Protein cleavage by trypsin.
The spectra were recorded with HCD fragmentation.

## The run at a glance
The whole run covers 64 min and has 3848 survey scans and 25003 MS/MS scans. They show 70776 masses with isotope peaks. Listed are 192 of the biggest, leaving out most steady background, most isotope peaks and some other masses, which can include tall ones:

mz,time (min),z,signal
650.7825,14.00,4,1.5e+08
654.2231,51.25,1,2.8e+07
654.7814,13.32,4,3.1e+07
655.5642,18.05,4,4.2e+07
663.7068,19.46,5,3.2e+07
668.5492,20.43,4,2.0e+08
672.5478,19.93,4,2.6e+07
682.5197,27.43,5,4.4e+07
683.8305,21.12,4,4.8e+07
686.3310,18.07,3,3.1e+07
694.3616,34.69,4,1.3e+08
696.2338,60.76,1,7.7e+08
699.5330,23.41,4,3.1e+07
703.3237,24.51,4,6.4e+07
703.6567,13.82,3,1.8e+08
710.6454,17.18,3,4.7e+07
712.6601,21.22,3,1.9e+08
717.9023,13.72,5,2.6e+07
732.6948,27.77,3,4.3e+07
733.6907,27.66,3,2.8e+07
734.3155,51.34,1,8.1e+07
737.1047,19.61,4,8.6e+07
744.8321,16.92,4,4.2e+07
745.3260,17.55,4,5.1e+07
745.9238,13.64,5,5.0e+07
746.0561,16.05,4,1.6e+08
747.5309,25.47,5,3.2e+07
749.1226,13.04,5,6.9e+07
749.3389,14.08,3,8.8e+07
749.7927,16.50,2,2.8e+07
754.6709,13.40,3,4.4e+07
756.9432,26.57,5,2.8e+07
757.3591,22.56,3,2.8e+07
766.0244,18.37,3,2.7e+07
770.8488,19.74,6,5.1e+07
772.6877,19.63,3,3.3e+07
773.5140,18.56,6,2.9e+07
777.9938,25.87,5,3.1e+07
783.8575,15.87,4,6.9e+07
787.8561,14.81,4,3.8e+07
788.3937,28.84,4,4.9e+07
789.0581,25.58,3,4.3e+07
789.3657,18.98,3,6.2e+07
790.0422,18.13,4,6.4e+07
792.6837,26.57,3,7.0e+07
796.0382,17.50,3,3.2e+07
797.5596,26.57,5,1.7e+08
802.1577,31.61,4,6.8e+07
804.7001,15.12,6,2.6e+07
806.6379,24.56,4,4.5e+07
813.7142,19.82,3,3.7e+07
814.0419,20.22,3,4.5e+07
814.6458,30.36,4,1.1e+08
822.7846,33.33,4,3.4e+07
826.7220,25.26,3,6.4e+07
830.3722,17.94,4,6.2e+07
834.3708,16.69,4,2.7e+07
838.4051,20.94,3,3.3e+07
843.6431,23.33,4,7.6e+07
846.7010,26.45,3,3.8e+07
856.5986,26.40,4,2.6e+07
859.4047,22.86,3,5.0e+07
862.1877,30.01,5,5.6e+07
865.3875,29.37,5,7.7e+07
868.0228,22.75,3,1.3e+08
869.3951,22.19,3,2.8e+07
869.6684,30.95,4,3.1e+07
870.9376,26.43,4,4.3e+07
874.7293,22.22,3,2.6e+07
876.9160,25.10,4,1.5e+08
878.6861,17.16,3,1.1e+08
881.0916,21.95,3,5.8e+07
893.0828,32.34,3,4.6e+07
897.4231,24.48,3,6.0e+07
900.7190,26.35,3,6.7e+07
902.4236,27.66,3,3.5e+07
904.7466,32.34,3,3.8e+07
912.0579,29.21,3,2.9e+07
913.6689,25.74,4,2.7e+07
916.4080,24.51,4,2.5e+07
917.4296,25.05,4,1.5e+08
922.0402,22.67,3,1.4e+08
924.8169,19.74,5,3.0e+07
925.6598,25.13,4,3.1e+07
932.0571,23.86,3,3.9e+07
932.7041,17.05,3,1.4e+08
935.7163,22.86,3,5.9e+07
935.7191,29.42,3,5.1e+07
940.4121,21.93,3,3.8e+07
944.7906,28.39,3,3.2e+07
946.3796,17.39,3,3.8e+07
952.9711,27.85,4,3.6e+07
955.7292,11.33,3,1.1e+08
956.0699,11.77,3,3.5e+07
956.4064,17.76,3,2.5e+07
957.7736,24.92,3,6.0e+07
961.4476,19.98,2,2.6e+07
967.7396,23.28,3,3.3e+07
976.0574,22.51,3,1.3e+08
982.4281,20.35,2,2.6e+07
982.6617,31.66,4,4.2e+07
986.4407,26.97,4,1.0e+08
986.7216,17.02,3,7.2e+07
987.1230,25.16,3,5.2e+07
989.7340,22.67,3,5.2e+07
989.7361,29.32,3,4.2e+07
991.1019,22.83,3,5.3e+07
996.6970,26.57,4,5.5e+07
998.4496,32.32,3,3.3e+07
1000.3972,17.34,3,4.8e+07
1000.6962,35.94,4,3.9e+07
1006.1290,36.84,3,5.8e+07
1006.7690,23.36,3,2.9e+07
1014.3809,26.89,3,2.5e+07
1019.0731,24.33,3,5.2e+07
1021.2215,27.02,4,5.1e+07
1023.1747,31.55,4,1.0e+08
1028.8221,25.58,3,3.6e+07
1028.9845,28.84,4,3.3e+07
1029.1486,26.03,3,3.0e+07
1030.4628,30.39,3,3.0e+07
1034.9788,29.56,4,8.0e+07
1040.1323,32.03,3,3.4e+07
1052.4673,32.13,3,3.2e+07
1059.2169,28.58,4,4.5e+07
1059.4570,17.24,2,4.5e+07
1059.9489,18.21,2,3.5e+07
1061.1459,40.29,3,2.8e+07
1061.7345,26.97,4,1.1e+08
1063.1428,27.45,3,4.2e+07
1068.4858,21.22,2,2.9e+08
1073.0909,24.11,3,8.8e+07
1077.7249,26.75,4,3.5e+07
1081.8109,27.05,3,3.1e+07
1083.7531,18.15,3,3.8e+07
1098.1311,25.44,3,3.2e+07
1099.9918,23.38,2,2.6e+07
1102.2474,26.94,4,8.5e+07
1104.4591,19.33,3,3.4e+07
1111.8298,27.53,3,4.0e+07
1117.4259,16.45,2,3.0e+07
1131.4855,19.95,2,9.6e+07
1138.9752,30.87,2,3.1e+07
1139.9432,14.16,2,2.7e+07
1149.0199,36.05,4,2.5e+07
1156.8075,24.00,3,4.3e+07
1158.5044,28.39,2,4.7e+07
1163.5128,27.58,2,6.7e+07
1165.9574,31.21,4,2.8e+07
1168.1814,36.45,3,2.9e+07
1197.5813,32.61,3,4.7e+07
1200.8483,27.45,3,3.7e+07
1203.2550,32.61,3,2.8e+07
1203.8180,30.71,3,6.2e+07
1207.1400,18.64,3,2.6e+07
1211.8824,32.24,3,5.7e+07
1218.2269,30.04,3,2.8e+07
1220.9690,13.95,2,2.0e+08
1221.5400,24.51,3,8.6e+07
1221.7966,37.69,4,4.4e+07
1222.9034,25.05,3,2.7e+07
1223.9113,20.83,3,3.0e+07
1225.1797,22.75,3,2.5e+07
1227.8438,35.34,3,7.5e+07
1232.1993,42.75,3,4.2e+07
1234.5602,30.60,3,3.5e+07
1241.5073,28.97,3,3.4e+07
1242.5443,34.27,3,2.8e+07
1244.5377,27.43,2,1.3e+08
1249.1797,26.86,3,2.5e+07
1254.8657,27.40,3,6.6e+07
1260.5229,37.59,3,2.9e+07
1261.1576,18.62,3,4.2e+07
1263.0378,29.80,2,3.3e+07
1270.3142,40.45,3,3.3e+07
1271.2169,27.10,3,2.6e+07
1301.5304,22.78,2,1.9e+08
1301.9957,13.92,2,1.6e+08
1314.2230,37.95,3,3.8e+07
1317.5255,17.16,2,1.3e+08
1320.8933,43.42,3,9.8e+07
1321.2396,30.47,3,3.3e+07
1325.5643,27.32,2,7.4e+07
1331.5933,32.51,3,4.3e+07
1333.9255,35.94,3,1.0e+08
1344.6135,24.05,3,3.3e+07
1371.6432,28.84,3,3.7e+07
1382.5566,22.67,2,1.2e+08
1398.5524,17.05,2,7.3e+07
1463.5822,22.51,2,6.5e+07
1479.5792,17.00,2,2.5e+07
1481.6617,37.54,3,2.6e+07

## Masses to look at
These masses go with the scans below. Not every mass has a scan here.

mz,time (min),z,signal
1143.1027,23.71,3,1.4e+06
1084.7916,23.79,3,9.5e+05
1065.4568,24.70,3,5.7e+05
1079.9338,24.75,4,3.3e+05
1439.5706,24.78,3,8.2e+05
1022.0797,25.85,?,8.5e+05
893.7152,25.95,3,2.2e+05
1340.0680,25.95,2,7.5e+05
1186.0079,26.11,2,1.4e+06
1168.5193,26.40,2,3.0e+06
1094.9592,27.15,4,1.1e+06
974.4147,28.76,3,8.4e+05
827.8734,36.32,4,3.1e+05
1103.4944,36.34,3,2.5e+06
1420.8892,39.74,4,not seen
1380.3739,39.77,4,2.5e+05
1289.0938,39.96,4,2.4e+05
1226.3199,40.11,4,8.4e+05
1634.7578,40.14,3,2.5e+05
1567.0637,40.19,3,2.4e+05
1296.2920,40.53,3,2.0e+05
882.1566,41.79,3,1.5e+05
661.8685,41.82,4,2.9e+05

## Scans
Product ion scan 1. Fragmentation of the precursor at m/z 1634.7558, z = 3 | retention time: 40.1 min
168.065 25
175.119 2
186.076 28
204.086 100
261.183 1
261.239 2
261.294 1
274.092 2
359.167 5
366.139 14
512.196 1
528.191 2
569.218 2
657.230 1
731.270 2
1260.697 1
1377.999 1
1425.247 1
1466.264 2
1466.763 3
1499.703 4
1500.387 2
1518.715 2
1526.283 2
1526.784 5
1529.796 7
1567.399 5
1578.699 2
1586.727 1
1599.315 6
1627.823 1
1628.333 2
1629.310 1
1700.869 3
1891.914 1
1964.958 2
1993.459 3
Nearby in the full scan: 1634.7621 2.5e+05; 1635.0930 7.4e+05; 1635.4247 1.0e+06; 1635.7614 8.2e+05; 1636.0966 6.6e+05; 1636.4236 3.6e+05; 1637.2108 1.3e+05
Putative IDs: no confident match

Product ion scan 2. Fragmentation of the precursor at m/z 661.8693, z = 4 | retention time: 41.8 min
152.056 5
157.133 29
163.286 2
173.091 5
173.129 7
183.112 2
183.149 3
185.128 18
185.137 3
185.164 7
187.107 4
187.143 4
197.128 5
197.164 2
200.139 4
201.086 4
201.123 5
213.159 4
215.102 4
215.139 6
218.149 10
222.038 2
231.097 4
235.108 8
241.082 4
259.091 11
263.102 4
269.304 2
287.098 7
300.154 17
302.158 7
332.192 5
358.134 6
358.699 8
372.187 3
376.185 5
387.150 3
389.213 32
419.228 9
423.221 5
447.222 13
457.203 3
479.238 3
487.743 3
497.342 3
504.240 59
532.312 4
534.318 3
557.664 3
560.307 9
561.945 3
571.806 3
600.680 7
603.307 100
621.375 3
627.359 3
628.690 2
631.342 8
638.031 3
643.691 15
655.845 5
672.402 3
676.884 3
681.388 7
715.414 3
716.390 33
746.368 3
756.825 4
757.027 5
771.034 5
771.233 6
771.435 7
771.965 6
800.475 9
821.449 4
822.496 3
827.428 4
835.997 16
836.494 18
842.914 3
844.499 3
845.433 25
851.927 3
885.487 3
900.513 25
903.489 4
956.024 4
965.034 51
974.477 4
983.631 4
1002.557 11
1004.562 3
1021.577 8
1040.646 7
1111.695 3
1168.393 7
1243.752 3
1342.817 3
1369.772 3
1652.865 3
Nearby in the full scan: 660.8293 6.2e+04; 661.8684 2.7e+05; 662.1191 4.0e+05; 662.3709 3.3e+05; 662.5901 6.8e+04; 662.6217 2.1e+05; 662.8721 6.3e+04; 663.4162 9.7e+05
Putative IDs:
1. ALDFIASKGVKLVSIGAEEIVDGNAK: 99%
Marked peaks: [(218.149, "y2"), (332.192, "y3"), (389.213, "y4"), (504.240, "y5"), (603.307, "y6"), (302.158, "y6(2+)"), (716.390, "y7"), (358.699, "y7(2+)"), (845.433, "y8"), (423.221, "y8(2+)"), (974.477, "y9"), (487.743, "y9(2+)"), (185.128, "b2"), (300.154, "b3"), (447.222, "b4"), (560.307, "b5"), (631.342, "b6"), (903.489, "b9"), (1002.557, "b10"), (771.965, "b15(2+)"), (800.475, "b16(2+)"), (835.997, "b17(2+)"), (557.664, "b17(3+)"), (900.513, "b18(2+)"), (600.680, "b18(3+)"), (965.034, "b19(2+)"), (643.691, "b19(3+)"), (1021.577, "b20(2+)"), (681.388, "b20(3+)"), (200.139, "y2-H2O"), (201.123, "y2-NH3"), (372.187, "y4-NH3"), (827.428, "y8-H2O"), (885.487, "b9-H2O"), (956.024, "b19-H2O(2+)"), (157.133, "a2"), (419.228, "a4"), (532.312, "a5"), (173.091, "internal-AE-CO"), (185.164, "internal-LV-CO"), (187.107, "internal-VS"), (201.086, "internal-AE"), (213.159, "internal-LV"), (215.102, "internal-VD"), (231.097, "internal-EE-CO"), (235.108, "internal-DF-CO"), (241.082, "internal-EE-H2O"), (259.091, "internal-EE"), (263.102, "internal-DF"), (287.098, "internal-DGN"), (358.134, "internal-DGNA"), (376.185, "internal-LDF"), (387.150, "internal-GAEE"), (836.494, "b17(2+) iso1")]

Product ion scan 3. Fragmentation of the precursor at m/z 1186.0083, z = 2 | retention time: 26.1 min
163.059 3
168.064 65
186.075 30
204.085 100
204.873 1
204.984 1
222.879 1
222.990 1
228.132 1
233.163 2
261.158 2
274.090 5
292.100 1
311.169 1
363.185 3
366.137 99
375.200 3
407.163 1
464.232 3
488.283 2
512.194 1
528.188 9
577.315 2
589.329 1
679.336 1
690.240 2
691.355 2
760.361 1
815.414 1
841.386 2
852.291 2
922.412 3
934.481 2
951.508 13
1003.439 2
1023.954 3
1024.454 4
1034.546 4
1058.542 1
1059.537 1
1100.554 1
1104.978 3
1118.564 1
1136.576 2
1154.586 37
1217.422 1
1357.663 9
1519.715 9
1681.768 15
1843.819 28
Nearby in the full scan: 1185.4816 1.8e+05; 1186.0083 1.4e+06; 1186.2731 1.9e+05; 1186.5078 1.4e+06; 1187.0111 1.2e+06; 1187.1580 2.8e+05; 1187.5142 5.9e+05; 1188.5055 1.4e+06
Putative IDs:
1. FLNLTSEK with an N-glycan of about 1419 Da, composition not settled: 90%
Marked peaks: [(363.185, "y3"), (464.232, "y4"), (577.315, "y5"), (691.355, "y6"), (261.158, "b2"), (375.200, "b3"), (488.283, "b4"), (589.329, "b5"), (233.163, "a2"), (168.064, "oxonium HexNAc-2H2O"), (186.075, "oxonium HexNAc-H2O"), (204.085, "oxonium HexNAc"), (366.137, "oxonium HexHexNAc"), (528.188, "oxonium Hex2HexNAc"), (679.336, "Y2(2+)"), (760.361, "Y3(2+)"), (841.386, "Y4(2+)"), (922.412, "Y5(2+)"), (951.508, "Y0"), (1154.586, "Y1"), (1357.663, "Y2"), (1519.715, "Y3"), (1681.768, "Y4"), (1843.819, "Y5"), (228.132, "internal-LN")]

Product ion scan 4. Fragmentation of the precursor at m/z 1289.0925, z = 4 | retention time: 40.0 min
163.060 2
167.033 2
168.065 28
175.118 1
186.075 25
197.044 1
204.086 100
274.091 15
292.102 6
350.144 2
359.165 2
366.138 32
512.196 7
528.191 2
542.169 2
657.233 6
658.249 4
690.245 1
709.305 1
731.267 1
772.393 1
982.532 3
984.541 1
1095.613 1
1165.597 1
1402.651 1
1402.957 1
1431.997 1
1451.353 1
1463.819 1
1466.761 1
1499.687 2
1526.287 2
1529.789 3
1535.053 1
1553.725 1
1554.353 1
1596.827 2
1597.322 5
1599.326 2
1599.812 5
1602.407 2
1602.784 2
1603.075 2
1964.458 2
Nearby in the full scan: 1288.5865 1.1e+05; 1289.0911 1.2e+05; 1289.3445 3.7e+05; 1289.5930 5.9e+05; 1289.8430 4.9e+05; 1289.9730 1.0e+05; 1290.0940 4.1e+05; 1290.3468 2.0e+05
Putative IDs: unknown

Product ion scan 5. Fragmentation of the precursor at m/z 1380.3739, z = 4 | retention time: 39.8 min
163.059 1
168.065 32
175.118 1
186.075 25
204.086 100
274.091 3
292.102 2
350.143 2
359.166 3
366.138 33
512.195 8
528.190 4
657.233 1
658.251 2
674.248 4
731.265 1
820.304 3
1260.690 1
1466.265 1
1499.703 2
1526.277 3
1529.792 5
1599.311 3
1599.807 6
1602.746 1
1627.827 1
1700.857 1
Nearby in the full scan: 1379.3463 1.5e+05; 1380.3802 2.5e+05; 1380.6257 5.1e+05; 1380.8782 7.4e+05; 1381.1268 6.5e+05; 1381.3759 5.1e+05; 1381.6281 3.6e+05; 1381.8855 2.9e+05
Putative IDs: not identified

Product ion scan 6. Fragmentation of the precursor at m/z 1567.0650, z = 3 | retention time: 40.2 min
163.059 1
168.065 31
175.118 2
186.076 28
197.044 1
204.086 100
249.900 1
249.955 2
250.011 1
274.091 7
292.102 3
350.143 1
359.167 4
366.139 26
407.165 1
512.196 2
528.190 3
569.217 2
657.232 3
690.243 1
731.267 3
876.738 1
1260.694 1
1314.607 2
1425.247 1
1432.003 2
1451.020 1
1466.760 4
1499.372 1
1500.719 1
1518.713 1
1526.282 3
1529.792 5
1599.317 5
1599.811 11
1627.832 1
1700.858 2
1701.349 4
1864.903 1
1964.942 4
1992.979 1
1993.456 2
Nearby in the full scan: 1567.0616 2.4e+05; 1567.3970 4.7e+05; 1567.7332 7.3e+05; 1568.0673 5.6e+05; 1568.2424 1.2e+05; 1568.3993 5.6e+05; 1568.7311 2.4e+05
Putative IDs: no confident match

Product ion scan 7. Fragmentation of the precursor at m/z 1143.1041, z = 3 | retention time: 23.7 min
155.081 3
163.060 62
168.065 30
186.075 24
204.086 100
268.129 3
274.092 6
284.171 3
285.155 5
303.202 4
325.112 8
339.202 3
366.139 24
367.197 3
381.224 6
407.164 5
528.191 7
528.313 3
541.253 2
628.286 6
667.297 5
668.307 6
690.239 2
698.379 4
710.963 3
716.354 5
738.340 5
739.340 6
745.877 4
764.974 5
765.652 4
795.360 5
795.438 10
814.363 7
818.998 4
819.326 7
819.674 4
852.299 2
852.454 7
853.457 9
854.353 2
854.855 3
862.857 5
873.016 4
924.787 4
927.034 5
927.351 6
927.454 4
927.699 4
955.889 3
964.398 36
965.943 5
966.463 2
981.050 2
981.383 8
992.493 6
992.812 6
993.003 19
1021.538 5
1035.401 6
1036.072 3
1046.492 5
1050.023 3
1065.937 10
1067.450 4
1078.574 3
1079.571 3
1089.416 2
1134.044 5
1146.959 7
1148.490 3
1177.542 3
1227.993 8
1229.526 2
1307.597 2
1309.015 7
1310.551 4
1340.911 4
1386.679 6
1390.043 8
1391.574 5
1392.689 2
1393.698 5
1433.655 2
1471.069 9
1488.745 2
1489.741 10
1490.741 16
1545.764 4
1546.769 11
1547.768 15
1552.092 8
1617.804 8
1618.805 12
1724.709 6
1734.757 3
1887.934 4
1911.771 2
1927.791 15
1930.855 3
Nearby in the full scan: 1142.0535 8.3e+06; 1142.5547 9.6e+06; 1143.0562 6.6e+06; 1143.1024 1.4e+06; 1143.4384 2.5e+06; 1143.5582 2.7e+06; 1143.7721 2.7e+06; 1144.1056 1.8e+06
Putative IDs:
1. C(cam)SGN(HexNAc2Hex8)ESYLWSC(cam)PHK: 90%
Marked peaks: [(284.171, "y2"), (381.224, "y3"), (541.253, "y4"), (628.286, "y5"), (814.363, "y6"), (927.454, "y7"), (1177.542, "y9"), (168.065, "oxonium HexNAc-2H2O"), (186.075, "oxonium HexNAc-H2O"), (204.086, "oxonium HexNAc"), (366.139, "oxonium HexHexNAc"), (528.191, "oxonium Hex2HexNAc"), (710.963, "Y2(3+)"), (764.974, "Y3(3+)"), (818.998, "Y4(3+)"), (862.857, "Y0(2+)"), (873.016, "Y5(3+)"), (964.398, "Y1(2+)"), (1065.937, "Y2(2+)"), (1146.959, "Y3(2+)"), (1227.993, "Y4(2+)"), (1309.015, "Y5(2+)"), (1724.709, "Y0"), (1927.791, "Y1"), (819.326, "Y4(3+) iso1")]

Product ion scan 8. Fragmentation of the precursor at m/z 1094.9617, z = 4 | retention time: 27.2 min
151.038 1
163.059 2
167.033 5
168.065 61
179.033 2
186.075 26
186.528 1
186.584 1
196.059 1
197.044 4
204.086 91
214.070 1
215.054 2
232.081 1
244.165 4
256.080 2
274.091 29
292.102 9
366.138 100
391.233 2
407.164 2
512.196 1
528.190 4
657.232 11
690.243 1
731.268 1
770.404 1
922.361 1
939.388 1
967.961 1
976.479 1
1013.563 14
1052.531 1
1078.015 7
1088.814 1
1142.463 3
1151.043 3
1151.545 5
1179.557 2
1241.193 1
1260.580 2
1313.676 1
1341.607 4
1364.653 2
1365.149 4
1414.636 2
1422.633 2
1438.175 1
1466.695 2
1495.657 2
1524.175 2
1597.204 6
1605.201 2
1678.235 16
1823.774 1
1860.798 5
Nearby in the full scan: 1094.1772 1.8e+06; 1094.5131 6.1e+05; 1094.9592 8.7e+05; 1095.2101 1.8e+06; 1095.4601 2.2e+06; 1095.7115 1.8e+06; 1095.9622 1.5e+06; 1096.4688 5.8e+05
Putative IDs: no reliable match

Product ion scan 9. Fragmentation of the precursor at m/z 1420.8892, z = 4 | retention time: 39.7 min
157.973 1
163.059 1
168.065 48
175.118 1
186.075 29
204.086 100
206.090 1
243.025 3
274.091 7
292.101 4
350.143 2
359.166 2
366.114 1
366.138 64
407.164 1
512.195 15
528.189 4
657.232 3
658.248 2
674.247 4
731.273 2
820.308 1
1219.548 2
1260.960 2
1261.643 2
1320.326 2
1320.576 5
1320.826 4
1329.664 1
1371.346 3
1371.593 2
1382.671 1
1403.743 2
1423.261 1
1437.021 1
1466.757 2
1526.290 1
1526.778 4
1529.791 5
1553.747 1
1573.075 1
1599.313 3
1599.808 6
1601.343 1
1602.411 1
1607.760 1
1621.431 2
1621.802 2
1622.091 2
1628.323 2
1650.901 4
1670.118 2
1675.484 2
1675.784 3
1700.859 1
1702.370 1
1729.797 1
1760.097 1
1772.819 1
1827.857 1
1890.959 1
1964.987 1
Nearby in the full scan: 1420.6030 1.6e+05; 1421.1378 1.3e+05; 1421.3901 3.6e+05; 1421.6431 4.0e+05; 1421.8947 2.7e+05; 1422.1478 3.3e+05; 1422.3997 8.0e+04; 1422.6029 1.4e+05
Putative IDs: not identified

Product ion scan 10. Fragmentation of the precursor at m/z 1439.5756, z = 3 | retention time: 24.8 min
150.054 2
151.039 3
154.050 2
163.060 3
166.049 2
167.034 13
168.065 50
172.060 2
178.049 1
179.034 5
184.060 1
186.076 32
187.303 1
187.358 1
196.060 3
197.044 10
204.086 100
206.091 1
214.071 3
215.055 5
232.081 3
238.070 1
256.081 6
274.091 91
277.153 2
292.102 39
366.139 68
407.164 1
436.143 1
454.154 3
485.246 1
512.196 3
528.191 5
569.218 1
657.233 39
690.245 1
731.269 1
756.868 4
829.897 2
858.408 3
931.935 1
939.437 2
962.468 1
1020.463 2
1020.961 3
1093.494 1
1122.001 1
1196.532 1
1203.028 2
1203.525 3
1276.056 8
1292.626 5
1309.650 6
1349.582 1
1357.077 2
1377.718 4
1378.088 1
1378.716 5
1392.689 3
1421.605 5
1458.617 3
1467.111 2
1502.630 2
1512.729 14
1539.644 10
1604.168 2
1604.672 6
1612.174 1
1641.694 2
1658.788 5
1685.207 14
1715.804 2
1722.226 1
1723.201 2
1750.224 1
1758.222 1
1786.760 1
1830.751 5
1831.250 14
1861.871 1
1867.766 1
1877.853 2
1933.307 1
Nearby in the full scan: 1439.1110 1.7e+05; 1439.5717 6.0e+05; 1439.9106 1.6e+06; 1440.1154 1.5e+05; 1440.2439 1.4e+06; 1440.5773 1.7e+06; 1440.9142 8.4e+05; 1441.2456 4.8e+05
Putative IDs:
1. YLYLASN(HexNAc5Hex6Fuc1NeuAc3)HSNK: 90%
Marked peaks: [(485.246, "y4"), (277.153, "b2"), (962.468, "b8"), (168.065, "oxonium HexNAc-2H2O"), (186.076, "oxonium HexNAc-H2O"), (204.086, "oxonium HexNAc"), (274.091, "oxonium NeuAc-H2O"), (292.102, "oxonium NeuAc"), (366.139, "oxonium HexHexNAc"), (512.196, "oxonium HexHexNAcFuc"), (528.191, "oxonium Hex2HexNAc"), (657.233, "oxonium HexHexNAcNeuAc"), (756.868, "Y1(2+)"), (829.897, "Y1+Fuc(2+)"), (858.408, "Y2(2+)"), (939.437, "Y3(2+)"), (1020.463, "Y4(2+)"), (1309.650, "Y0"), (1512.729, "Y1"), (1658.788, "Y1+Fuc"), (1715.804, "Y2"), (1861.871, "Y2+Fuc"), (1877.853, "Y3"), (1020.961, "Y4(2+) iso1")]

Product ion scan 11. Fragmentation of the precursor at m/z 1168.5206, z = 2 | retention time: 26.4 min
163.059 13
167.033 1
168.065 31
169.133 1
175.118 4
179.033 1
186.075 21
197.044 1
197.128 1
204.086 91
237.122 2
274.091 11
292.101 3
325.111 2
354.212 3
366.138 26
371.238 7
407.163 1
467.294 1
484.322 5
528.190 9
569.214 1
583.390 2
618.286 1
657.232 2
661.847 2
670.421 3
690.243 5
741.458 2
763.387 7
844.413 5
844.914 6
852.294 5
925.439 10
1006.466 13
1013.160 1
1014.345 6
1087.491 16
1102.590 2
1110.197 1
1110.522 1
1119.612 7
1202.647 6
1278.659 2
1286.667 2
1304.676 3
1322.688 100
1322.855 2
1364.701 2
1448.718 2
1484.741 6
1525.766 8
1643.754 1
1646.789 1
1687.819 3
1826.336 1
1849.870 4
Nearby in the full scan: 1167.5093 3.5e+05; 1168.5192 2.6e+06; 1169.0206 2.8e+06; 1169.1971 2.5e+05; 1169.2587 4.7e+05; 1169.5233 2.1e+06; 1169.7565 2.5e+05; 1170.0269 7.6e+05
Putative IDs:
1. TYNASVLPVR with an N-glycan of about 1216 Da, composition not settled: 90%
Marked peaks: [(175.118, "y1"), (371.238, "y3"), (484.322, "y4"), (583.390, "y5"), (670.421, "y6"), (741.458, "y7"), (354.212, "y3-NH3"), (467.294, "y4-NH3"), (618.286, "b6-H2O"), (237.122, "a2"), (168.065, "oxonium HexNAc-2H2O"), (186.075, "oxonium HexNAc-H2O"), (204.086, "oxonium HexNAc"), (366.138, "oxonium HexHexNAc"), (528.190, "oxonium Hex2HexNAc"), (661.847, "Y1(2+)"), (763.387, "Y2(2+)"), (844.413, "Y3(2+)"), (925.439, "Y4(2+)"), (1006.466, "Y5(2+)"), (1119.612, "Y0"), (1322.688, "Y1"), (1525.766, "Y2"), (1687.819, "Y3"), (1849.870, "Y4"), (169.133, "internal-PV-CO"), (197.128, "internal-PV"), (844.914, "Y3(2+) iso1")]

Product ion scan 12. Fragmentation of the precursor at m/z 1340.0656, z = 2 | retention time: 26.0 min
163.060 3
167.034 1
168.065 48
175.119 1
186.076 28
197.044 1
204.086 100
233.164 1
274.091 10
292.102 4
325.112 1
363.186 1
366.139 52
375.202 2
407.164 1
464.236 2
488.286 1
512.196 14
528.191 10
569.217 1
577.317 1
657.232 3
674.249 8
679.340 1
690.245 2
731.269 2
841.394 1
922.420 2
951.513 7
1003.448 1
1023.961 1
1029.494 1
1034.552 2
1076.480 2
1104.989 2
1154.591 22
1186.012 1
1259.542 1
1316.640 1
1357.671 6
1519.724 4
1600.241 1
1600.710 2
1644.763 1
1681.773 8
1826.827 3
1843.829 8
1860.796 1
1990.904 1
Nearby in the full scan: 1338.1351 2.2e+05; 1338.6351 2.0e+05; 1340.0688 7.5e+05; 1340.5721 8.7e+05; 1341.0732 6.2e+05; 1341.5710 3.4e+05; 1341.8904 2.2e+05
Putative IDs:
1. FLNLTSEK plus an N-glycan near 1728 Da; its composition is open: 90%
Marked peaks: [(363.186, "y3"), (464.236, "y4"), (577.317, "y5"), (375.202, "b3"), (488.286, "b4"), (233.164, "a2"), (168.065, "oxonium HexNAc-2H2O"), (186.076, "oxonium HexNAc-H2O"), (204.086, "oxonium HexNAc"), (366.139, "oxonium HexHexNAc"), (512.196, "oxonium HexHexNAcFuc"), (528.191, "oxonium Hex2HexNAc"), (679.340, "Y2(2+)"), (841.394, "Y4(2+)"), (922.420, "Y5(2+)"), (951.513, "Y0"), (1154.591, "Y1"), (1357.671, "Y2"), (1519.724, "Y3"), (1681.773, "Y4"), (1843.829, "Y5")]

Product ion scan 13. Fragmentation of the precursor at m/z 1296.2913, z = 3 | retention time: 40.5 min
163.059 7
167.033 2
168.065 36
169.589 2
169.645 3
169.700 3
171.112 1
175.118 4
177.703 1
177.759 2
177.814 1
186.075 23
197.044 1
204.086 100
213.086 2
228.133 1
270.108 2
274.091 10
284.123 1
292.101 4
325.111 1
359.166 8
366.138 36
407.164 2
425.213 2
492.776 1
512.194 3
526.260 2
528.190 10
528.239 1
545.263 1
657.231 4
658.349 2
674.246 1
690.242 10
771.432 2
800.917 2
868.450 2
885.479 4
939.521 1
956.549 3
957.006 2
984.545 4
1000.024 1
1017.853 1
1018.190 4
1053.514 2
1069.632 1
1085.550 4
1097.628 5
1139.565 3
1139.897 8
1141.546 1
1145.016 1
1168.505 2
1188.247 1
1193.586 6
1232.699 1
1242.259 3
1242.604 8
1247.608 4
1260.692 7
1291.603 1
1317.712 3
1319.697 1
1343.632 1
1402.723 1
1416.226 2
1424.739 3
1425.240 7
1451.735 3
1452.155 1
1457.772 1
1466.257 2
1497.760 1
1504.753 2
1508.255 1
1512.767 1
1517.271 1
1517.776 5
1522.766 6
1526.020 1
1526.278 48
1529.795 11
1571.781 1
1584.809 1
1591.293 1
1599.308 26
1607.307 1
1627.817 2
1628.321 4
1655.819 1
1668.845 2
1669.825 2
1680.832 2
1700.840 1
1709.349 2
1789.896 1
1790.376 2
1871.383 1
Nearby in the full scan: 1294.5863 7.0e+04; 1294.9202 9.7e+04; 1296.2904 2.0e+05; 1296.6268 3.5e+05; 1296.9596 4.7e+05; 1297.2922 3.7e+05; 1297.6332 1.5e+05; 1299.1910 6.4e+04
Putative IDs:
1. RSDSVILNVLYGPDAPTISPLNTSYR with an N-glycan of about 1038 Da, composition not settled: 90%
Marked peaks: [(175.118, "y1"), (425.213, "y3"), (526.260, "y4"), (1319.697, "y12"), (359.166, "b3"), (545.263, "b5"), (658.349, "b6"), (771.432, "b7"), (885.479, "b8"), (984.545, "b9"), (492.776, "b9(2+)"), (1097.628, "b10"), (1260.692, "b11"), (1317.712, "b12"), (1529.795, "b14"), (800.917, "b15(2+)"), (1000.024, "b19(2+)"), (528.239, "b5-NH3"), (868.450, "b8-NH3"), (1512.767, "b14-NH3"), (956.549, "a9"), (1069.632, "a10"), (1232.699, "a11"), (168.065, "oxonium HexNAc-2H2O"), (186.075, "oxonium HexNAc-H2O"), (204.086, "oxonium HexNAc"), (366.138, "oxonium HexHexNAc"), (512.194, "oxonium HexHexNAcFuc"), (528.190, "oxonium Hex2HexNAc"), (1017.853, "Y1(3+)"), (1085.550, "Y2(3+)"), (1139.565, "Y3(3+)"), (1193.586, "Y4(3+)"), (1247.608, "Y5(3+)"), (1424.739, "Y0(2+)"), (1526.278, "Y1(2+)"), (1599.308, "Y1+Fuc(2+)"), (1627.817, "Y2(2+)"), (1700.840, "Y2+Fuc(2+)"), (213.086, "internal-PD"), (228.133, "internal-LN"), (270.108, "internal-GPD"), (284.123, "internal-PDA"), (1018.190, "Y1(3+) iso1"), (1139.897, "Y3(3+) iso1"), (1425.240, "Y0(2+) iso1"), (1628.321, "Y2(2+) iso1")]

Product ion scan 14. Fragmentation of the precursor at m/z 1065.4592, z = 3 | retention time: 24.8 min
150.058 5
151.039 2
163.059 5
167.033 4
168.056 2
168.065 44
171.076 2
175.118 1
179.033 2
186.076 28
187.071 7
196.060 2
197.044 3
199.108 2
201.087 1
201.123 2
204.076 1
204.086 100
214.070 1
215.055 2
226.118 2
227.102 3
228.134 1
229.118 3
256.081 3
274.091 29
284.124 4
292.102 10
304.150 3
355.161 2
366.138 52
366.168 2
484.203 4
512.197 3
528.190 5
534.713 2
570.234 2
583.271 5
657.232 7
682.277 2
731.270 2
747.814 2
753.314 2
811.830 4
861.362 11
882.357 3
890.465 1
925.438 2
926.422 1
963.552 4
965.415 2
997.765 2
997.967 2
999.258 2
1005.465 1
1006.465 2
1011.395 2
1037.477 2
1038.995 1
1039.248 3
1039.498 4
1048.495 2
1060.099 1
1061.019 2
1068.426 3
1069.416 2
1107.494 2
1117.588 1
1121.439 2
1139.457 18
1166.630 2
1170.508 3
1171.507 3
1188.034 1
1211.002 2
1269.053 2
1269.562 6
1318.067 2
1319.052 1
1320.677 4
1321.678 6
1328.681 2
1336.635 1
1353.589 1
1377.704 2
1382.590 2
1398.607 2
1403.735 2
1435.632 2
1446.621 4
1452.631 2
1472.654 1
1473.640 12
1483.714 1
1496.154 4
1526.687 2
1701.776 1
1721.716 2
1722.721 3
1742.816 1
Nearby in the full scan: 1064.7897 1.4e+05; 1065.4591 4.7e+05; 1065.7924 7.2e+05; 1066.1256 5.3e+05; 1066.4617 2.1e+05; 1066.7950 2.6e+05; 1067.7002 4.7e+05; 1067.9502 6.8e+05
Putative IDs:
1. GAHGETEAEEGAPEGAEVPQGGEETSGAQQVEG: 90%
Marked peaks: [(304.150, "y3"), (1473.640, "y15"), (682.277, "b7"), (753.314, "b8"), (882.357, "b9"), (1011.395, "b10"), (1068.426, "b11"), (534.713, "b11(2+)"), (1139.457, "b12"), (570.234, "b12(2+)"), (811.830, "b17(2+)"), (1721.716, "b18"), (861.362, "b18(2+)"), (1318.067, "b28(2+)"), (187.071, "y2-H2O"), (1121.439, "b12-H2O"), (965.415, "b20-NH3(2+)"), (1722.721, "b18 iso1")]

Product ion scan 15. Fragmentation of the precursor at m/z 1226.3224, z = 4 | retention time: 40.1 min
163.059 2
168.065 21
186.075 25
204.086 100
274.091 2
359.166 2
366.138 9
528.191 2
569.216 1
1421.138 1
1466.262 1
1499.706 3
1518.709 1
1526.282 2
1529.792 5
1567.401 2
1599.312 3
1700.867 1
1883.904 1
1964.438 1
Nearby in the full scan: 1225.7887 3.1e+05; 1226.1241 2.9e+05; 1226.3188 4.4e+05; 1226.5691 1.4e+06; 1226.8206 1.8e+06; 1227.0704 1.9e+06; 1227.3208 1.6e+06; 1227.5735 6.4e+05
Putative IDs: not identified

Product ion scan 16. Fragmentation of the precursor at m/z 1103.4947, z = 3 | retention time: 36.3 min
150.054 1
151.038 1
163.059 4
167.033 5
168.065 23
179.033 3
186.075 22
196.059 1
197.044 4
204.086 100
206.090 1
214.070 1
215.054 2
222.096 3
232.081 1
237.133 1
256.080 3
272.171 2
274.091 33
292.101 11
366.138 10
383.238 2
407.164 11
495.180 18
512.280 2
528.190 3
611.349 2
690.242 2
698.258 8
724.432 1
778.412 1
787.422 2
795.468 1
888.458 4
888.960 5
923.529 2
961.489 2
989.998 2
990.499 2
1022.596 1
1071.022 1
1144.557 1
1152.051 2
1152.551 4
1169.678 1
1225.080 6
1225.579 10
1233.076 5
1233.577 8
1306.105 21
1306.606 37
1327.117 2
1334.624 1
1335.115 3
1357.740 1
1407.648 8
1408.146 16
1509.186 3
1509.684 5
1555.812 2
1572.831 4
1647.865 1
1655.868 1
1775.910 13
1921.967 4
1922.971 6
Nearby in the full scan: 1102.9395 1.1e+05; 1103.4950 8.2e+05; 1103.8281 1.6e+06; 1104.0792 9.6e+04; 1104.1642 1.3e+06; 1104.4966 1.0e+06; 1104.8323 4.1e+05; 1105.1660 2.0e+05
Putative IDs:
1. TN(HexNAc4Hex3Fuc1NeuAc1)STFVQALVEHVK: 90%
Marked peaks: [(383.238, "y3"), (512.280, "y4"), (611.349, "y5"), (724.432, "y6"), (795.468, "y7"), (923.529, "y8"), (1022.596, "y9"), (1357.740, "y12"), (168.065, "oxonium HexNAc-2H2O"), (186.075, "oxonium HexNAc-H2O"), (204.086, "oxonium HexNAc"), (274.091, "oxonium NeuAc-H2O"), (292.101, "oxonium NeuAc"), (366.138, "oxonium HexHexNAc"), (528.190, "oxonium Hex2HexNAc"), (888.458, "Y1(2+)"), (961.489, "Y1+Fuc(2+)"), (989.998, "Y2(2+)"), (1071.022, "Y3(2+)"), (1152.051, "Y4(2+)"), (1233.076, "Y5(2+)"), (1572.831, "Y0"), (1775.910, "Y1"), (1921.967, "Y1+Fuc"), (237.133, "internal-HV"), (888.960, "Y1(2+) iso1"), (990.499, "Y2(2+) iso1"), (1152.551, "Y4(2+) iso1"), (1233.577, "Y5(2+) iso1"), (1922.971, "Y1+Fuc iso1")]

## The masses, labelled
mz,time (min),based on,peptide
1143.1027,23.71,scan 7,C(cam)SGN(HexNAc2Hex8)ESYLWSC(cam)PHK
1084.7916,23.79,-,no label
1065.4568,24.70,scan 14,GAHGETEAEEGAPEGAEVPQGGEETSGAQQVEG
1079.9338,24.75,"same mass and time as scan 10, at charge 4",YLYLASN(HexNAc5Hex6Fuc1NeuAc3)HSNK
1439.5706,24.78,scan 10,YLYLASN(HexNAc5Hex6Fuc1NeuAc3)HSNK
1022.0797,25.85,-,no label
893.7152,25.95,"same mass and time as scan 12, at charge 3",FLNLTSEK carrying about 1728 Da of N-glycan of unsettled composition
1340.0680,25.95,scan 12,FLNLTSEK plus an N-glycan near 1728 Da; its composition is open
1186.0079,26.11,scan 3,"FLNLTSEK, glycosylated (about 1419 Da of glycan, composition uncertain)"
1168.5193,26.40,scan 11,"TYNASVLPVR with an N-glycan of about 1216 Da, composition not settled"
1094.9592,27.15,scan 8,no label
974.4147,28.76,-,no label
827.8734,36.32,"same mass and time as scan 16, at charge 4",TN(HexNAc4Hex3Fuc1NeuAc1)STFVQALVEHVK
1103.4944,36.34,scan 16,TN(HexNAc4Hex3Fuc1NeuAc1)STFVQALVEHVK
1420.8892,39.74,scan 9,no label
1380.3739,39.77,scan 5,no label
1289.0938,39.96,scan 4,no label
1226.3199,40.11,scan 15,no label
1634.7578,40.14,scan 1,no label
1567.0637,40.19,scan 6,no label
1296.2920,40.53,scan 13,RSDSVILNVLYGPDAPTISPLNTSYR plus an N-glycan near 1038 Da; its composition is open
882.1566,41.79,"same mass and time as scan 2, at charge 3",ALDFIASKGVKLVSIGAEEIVDGNAK
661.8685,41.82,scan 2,ALDFIASKGVKLVSIGAEEIVDGNAK